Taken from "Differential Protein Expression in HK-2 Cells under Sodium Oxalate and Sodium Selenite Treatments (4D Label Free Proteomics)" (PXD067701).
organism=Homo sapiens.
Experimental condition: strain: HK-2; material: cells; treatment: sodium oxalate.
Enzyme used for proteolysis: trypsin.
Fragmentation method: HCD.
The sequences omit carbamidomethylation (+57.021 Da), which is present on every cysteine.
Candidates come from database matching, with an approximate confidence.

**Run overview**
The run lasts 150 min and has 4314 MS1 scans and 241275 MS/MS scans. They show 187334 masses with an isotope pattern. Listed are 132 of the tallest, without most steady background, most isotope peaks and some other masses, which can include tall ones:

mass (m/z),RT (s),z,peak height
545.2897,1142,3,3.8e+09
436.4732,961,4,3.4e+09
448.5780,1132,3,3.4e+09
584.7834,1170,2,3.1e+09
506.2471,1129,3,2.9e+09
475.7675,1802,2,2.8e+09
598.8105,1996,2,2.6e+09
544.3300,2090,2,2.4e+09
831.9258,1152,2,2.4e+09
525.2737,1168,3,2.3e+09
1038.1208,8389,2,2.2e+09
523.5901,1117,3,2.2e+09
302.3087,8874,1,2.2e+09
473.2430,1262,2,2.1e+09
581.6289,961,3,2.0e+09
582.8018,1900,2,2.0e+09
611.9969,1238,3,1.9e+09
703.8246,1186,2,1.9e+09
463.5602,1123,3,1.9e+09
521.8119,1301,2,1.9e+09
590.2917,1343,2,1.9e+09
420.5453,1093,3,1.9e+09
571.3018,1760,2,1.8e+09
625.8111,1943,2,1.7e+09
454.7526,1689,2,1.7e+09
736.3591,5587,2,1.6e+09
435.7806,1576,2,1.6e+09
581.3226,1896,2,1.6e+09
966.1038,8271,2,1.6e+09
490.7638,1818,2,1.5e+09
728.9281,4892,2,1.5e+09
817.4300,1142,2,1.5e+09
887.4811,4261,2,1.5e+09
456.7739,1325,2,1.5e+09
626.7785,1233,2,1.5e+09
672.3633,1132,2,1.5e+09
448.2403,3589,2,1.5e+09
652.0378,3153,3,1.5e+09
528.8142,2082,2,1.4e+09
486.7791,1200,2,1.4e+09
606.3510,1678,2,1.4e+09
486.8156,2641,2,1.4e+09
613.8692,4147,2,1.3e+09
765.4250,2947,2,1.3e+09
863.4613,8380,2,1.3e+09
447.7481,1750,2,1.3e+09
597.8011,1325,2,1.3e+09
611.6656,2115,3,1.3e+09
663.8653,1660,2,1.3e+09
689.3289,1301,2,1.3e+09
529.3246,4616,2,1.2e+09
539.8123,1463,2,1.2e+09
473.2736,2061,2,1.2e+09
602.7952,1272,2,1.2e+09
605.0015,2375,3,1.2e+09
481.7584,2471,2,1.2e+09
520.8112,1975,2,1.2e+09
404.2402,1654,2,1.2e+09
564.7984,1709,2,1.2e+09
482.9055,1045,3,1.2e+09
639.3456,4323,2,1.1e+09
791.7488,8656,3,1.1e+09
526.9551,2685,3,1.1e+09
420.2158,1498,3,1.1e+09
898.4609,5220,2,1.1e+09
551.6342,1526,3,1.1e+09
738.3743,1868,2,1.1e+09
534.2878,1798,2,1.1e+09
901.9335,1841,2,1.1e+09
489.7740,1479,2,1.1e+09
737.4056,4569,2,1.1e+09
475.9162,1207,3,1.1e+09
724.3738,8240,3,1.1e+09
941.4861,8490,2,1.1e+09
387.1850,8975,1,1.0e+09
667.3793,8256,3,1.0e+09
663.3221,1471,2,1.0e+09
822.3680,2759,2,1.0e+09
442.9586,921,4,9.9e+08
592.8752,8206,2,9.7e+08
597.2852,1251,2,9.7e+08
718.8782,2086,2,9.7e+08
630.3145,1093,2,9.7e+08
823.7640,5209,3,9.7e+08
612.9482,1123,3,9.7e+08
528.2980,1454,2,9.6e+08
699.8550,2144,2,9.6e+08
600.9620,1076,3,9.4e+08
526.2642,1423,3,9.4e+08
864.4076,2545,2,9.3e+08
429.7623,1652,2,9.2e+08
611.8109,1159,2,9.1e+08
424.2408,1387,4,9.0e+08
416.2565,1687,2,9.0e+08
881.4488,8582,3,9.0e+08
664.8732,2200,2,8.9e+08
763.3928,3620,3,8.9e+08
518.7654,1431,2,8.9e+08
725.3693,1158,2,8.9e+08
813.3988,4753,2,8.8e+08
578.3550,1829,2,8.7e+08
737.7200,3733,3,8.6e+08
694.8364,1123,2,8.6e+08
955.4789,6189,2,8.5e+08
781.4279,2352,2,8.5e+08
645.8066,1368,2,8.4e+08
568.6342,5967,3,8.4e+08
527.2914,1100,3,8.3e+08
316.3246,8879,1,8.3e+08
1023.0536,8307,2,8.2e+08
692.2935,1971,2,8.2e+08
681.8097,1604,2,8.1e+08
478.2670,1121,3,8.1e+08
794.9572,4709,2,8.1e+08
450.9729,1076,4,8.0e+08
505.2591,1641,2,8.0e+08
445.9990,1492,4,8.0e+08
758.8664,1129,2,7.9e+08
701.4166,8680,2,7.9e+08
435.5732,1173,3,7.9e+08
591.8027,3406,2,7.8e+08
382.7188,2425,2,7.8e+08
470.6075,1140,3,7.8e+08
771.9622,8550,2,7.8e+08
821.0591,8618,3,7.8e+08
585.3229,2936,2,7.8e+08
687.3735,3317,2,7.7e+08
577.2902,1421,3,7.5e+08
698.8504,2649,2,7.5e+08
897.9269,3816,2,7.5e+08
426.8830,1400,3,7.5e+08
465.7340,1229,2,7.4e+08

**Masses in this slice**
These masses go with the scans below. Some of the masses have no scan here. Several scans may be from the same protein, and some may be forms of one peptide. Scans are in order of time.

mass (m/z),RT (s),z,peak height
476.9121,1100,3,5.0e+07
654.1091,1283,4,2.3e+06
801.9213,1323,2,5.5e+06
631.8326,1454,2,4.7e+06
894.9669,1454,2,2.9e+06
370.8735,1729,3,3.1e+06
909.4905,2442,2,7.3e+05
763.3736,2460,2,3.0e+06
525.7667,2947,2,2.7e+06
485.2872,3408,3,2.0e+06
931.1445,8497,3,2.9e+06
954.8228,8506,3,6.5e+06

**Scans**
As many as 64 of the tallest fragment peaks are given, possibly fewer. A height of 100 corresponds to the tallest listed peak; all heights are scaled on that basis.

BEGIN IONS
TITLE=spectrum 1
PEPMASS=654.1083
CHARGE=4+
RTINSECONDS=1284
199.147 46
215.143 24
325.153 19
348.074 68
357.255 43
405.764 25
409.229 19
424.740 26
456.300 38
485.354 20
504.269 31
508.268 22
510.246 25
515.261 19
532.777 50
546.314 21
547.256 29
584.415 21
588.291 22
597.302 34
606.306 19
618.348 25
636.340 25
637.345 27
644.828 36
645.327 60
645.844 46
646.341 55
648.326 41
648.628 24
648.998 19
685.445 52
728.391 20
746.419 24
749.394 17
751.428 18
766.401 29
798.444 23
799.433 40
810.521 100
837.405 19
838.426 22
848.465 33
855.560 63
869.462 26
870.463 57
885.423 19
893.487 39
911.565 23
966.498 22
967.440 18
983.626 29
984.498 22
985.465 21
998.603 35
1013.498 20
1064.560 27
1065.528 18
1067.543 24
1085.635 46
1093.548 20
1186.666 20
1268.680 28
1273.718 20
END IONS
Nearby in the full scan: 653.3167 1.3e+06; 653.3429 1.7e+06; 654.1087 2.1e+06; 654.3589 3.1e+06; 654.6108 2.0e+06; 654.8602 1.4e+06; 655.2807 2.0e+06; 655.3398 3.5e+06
Ions assigned:
y3	357.255
y4	485.354
y5	584.415
y7	810.521
y7 2+	405.764
y8	911.565
y9	998.603
y10	1085.635
y12	1273.718
b2	199.147
b8	751.428
Call: VVASVHASISGSSASSTSSTPEVKPLK (90%)

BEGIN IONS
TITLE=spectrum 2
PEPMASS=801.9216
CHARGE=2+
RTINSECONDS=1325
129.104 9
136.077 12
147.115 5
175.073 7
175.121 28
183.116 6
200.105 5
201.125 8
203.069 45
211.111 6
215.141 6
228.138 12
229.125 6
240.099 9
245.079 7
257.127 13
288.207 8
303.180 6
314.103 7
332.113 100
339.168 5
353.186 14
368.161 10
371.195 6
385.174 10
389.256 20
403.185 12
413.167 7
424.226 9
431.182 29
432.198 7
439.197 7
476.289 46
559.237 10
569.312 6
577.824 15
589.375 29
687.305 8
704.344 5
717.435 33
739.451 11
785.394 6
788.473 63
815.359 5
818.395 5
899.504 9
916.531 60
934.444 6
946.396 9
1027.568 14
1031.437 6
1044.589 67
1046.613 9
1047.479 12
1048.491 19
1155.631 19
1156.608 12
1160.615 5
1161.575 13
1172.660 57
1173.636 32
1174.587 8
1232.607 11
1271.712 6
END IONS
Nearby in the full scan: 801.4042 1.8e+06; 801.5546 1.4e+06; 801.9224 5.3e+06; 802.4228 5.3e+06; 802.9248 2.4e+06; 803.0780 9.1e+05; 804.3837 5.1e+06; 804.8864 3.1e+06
Ions assigned:
y1	175.121
y2	288.207
y3	389.256
y4	476.289
y5	589.375
y6	717.435
y7	788.473
y8	916.531
y9	1044.589
y10	1172.660
y11	1271.712
b2	203.069
b3	332.113
b4	431.182
b5	559.237
b6	687.305
b7	815.359
y8-NH3	899.504
y9-NH3	1027.568
y10-NH3	1155.631
y10-H2O 2+	577.824
b3-H2O	314.103
b4-H2O	413.167
a2	175.073
a4	403.185
internal LS-H2O	183.116
internal QA	200.105
internal LS	201.125
internal TI	215.141
internal VQ	228.138
internal DE	245.079
internal QQ	257.127
Call: SDEVQQQAQLSTIR (99%)

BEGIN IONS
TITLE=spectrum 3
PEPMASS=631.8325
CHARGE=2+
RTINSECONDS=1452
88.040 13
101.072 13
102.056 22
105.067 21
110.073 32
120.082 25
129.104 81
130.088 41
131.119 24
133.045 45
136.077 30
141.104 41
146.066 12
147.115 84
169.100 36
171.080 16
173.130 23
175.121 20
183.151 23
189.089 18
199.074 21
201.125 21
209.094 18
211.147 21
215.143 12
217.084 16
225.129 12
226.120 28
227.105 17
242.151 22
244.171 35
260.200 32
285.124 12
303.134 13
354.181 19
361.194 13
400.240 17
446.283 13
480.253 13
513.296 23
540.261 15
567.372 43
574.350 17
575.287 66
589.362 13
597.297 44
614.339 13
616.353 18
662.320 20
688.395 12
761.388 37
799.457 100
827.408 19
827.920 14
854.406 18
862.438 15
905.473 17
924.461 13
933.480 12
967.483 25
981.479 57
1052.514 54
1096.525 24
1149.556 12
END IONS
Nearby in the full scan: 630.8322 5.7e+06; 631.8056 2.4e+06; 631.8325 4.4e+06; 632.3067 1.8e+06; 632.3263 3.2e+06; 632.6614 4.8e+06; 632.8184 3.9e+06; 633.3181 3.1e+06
Ions assigned:
y1	175.121
y6	761.388
y7	924.461
y8	981.479
y9	1052.514
y10 2+	575.287
b2	211.147
a2	183.151
Q immonium	101.072
E immonium	102.056
Y immonium	136.077
Call: LPAGYSLEEQR (99%)

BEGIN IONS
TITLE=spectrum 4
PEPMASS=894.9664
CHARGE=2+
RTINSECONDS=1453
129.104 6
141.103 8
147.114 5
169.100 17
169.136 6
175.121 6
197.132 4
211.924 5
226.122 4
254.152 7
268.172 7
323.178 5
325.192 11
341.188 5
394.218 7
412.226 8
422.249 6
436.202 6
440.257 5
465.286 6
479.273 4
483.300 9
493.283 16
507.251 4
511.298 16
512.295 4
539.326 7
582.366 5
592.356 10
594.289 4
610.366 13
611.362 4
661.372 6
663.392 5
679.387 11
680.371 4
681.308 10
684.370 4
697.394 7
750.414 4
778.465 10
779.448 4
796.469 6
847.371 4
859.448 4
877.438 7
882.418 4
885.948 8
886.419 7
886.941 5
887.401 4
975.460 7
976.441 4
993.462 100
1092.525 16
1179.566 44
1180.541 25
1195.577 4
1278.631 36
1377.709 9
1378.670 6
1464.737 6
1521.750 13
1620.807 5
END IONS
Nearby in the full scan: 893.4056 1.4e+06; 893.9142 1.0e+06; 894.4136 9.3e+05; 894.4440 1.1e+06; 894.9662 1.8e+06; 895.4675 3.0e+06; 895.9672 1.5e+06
Ions assigned:
y1	147.114
y4	436.202
y5	507.251
y6	594.289
y7	681.308
y10	993.462
y11	1092.525
y12	1179.566
y13	1278.631
y14	1377.709
y15	1464.737
y16	1521.750
y17	1620.807
y18 2+	859.448
b2	169.100
b3	268.172
b4	325.192
b5	412.226
b6	511.298
b7	610.366
b8	697.394
b9	796.469
y1-H2O	129.104
y10-H2O	975.460
y10-NH3	976.441
b5-H2O	394.218
b6-H2O	493.283
b7-H2O	592.356
b8-H2O	679.387
b9-H2O	778.465
a2	141.103
a6	483.300
a7	582.366
prec-H2O 2+	885.948
internal PV-CO	169.136
internal PV	197.132
internal PVG	254.152
internal PVGS	341.188
internal PVGSV	440.257
internal PVGSVV	539.326
Call: APVGSVVSVPSQSSASSDK (99%)

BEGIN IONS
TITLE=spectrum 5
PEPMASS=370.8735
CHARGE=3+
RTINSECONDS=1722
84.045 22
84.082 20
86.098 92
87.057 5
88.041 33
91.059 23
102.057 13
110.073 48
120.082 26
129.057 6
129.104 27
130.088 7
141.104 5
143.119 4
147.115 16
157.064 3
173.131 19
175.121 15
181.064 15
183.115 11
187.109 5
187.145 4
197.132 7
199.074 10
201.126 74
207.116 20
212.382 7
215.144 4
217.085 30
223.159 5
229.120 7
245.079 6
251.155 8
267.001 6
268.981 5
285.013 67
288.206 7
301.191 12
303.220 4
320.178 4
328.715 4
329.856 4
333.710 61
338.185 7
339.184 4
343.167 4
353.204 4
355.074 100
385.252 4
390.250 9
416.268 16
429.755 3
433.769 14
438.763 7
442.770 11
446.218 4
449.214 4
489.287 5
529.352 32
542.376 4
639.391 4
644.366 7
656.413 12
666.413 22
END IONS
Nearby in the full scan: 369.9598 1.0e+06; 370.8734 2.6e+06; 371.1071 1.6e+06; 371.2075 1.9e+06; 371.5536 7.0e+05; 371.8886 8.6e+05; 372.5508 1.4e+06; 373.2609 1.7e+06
Ions assigned:
y1	175.121
y2	288.206
y3	416.268
y4	529.352
y5	666.413
y5 2+	333.710
y6 2+	390.250
y7 2+	433.769
b2	245.079
y8-H2O 2+	489.287
a1	88.041
a2	217.085
internal SIH-H2O	320.178
internal SIH	338.185
E-H2O immonium	84.045
L/I immonium	86.098
E immonium	102.057
H immonium	110.073
Call: DESIHLQLR (99%)

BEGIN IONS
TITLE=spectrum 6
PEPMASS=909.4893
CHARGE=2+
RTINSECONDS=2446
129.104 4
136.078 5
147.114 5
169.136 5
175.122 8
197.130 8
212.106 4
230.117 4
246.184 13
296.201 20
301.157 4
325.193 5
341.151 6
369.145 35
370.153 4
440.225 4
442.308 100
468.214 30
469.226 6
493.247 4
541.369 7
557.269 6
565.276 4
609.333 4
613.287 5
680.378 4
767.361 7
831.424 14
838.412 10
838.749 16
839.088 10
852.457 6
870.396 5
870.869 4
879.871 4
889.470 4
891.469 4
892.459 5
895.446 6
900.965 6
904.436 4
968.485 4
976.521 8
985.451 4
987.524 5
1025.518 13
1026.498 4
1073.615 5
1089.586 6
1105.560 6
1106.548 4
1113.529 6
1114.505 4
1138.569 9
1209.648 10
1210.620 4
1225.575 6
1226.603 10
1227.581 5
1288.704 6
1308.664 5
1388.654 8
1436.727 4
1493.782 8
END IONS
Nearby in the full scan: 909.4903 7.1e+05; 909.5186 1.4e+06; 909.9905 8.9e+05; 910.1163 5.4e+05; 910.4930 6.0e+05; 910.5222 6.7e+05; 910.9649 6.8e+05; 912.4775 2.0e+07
Ions assigned:
y1	175.122
y8	831.424
y9	968.485
y10	1025.518
y11	1138.569
y12	1209.648
y13	1308.664
y15	1436.727
y16	1493.782
y18 2+	852.457
b2	212.106
b3	325.193
b7	609.333
b8	680.378
b11	987.524
b6-NH3	493.247
prec-NH3 2+	900.965
Call: NPLGGAVALGHPLGCTGAR (99%)

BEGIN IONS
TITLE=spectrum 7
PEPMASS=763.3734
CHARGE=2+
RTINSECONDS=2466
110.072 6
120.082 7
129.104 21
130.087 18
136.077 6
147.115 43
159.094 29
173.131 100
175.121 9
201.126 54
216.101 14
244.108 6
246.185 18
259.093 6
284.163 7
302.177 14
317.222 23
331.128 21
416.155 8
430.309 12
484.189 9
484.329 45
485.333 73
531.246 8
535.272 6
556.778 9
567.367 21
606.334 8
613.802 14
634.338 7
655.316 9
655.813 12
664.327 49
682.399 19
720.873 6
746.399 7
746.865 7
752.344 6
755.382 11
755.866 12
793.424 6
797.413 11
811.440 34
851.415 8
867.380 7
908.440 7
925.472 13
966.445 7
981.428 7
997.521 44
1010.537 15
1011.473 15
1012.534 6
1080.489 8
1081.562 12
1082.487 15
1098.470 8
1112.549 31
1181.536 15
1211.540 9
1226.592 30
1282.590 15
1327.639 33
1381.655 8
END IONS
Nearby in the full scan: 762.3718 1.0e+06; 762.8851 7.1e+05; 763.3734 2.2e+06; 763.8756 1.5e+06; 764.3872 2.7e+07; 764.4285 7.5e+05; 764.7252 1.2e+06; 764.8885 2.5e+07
Ions assigned:
y1	147.115
y5	535.272
y6	634.338
y7	797.413
y8	925.472
y10	1081.562
b2	259.093
y1-H2O	129.104
y1-NH3	130.087
y2-NH3	201.126
y8-NH3	908.440
b4-H2O	484.189
Y immonium	136.077
W immonium	159.094
Call: EEWGVQYVETSAK (99%)

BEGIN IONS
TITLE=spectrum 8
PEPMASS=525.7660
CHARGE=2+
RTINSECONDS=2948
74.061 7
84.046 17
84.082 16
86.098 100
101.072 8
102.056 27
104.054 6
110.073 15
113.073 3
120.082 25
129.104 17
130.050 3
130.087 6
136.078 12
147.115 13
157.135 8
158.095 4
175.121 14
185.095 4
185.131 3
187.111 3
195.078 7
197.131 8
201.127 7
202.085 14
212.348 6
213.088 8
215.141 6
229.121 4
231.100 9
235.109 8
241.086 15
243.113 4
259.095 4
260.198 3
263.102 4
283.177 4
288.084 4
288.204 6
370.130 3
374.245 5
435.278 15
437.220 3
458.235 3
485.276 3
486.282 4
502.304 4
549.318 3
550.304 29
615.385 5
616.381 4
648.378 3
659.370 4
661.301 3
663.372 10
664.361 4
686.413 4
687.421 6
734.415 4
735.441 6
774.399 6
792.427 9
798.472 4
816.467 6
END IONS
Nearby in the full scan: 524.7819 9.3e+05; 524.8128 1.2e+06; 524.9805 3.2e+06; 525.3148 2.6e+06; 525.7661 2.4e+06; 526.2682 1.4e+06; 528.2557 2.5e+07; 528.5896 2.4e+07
Ions assigned:
y1	175.121
y2	288.204
y3	435.278
y4	550.304
y6	792.427
b2	259.095
y1-NH3	158.095
b2-H2O	241.086
b3-H2O	370.130
a1	102.056
a2	231.100
internal ID-CO	201.127
internal ID	229.121
E-H2O immonium	84.046
L/I immonium	86.098
F immonium	120.082
Call: EEEIDFLR (99%)

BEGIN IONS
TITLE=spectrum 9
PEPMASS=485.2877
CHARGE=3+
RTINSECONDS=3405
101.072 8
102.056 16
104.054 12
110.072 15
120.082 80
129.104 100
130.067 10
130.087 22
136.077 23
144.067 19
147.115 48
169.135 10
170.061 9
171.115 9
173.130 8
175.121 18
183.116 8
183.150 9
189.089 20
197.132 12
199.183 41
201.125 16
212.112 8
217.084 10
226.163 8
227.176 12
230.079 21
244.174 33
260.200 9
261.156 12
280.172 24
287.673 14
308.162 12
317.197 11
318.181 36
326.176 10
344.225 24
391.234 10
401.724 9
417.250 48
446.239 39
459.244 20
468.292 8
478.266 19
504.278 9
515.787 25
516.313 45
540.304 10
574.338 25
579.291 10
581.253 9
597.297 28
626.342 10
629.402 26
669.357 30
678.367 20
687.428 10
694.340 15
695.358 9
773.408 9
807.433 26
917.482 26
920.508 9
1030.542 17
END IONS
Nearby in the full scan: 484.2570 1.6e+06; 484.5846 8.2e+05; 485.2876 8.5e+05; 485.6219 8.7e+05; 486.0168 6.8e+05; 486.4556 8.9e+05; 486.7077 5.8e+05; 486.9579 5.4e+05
Ions assigned:
y1	147.115
y2	261.156
y3	318.181
y4	417.250
y5	516.313
y6	629.402
y1-H2O	129.104
y1-NH3	130.087
y9-NH3 2+	468.292
b5-H2O	597.297
b6-H2O	694.340
b7-H2O	807.433
b8-H2O	920.508
a1	102.056
Call: EEDKIPLLVVGNK (99%)

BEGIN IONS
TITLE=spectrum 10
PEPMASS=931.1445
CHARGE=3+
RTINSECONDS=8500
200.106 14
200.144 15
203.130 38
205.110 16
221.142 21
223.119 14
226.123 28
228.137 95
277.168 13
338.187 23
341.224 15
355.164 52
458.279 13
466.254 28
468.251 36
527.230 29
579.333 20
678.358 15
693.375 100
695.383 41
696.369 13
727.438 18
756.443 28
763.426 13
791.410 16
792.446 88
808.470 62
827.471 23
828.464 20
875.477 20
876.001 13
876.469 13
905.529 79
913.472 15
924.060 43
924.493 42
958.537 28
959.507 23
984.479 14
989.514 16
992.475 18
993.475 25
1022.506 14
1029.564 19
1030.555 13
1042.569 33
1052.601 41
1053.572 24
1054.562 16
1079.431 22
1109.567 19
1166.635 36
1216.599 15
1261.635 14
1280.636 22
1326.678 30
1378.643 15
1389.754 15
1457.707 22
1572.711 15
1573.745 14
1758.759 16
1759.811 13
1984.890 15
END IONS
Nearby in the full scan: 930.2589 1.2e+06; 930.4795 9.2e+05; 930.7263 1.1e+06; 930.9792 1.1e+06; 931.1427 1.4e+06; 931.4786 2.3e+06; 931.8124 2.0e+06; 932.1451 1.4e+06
Ions assigned:
y2	338.187
y3	466.254
y4	579.333
y5	693.375
y6	792.446
y7	905.529
y8	1052.601
y9	1166.635
y10	1326.678
y11	1457.707
y15 2+	992.475
b2	228.137
b3	341.224
b6	695.383
b7	808.470
b6-NH3	678.358
a2	200.144
internal PQ	226.123
internal PEQ	355.164
internal IPEQ	468.251
internal PQWD	527.230
Call: LNIPEQLPQWDMCNFLVNLQYR (99%)

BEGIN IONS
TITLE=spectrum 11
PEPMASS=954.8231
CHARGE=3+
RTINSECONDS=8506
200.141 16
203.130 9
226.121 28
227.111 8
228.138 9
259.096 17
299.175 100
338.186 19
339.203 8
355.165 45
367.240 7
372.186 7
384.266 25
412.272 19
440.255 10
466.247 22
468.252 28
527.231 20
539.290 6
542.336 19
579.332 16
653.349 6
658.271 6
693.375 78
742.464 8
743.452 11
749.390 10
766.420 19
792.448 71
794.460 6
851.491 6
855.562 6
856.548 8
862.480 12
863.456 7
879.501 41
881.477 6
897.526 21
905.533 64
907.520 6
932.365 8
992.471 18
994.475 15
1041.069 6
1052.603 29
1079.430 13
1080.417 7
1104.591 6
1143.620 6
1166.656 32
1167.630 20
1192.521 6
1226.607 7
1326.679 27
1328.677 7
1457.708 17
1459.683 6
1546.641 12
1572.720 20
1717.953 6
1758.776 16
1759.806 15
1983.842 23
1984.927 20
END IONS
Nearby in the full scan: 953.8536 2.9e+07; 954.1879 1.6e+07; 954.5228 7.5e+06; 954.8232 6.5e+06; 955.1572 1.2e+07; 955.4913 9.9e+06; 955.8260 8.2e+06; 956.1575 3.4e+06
Relative to scan 10, this peptide measures about 71.04 Da heavier. Shared peaks include that scan's y5, y6, y7, y8, y9, y10, y11 and y15 2+. Moved by the same mass: scan 10's b2 to 299.175 (b3 here), b6 to 766.420 (b7 here), b7 to 879.501 (b8 here).
Ions assigned:
y2	338.186
y3	466.247
y4	579.332
y5	693.375
y6	792.448
y7	905.533
y8	1052.603
y9	1166.656
y10	1326.679
y11	1457.708
y15 2+	992.471
b3	299.175
b7	766.420
b8	879.501
b7-NH3	749.390
b8-NH3	862.480
internal LN-CO	200.141
internal PQ	226.121
internal LN	228.138
internal PEQ	355.165
internal IPEQ	468.252
internal PQWD	527.231
internal PQWDM	658.271
Call: ALNIPEQLPQWDMCNFLVNLQYR (99%)

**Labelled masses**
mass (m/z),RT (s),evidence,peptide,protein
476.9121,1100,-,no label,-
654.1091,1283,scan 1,VVASVHASISGSSASSTSSTPEVKPLK,AGFG1
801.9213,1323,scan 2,SDEVQQQAQLSTIR,EIF3L
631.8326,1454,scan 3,LPAGYSLEEQR,TP53BP1
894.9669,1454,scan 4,APVGSVVSVPSQSSASSDK,AGFG1
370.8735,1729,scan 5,DESIHLQLR,EIF3L
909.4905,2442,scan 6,NPLGGAVALGHPLGCTGAR,ACAA1
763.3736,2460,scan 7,EEWGVQYVETSAK,RALB
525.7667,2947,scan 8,EEEIDFLR,EIF3L
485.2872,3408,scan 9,EEDKIPLLVVGNK,RALB
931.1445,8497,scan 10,LNIPEQLPQWDMCNFLVNLQYR,CTSA
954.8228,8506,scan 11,ALNIPEQLPQWDMCNFLVNLQYR,CTSA

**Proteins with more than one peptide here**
- Scans 1 and 4: 2 peptides of Arf-GAP domain and FG repeat-containing protein 1 (AGFG1, P52594). These scans cover residues 135-161 and 355-373 of its 562 residues.
- Scans 2, 5 and 8: 3 peptides of Eukaryotic translation initiation factor 3 subunit L (EIF3L, Q9Y262). These scans cover residues 209-216, 383-391 and 448-461 of its 564 residues.
- Scans 7 and 9: 2 peptides of Ras-related protein Ral-B (RALB, P11234). These scans cover residues 117-129 and 148-160 of its 206 residues.
- Scans 10 and 11: 2 peptides of Lysosomal protective protein (CTSA, P10619). These scans cover residues 349-371 of its 480 residues.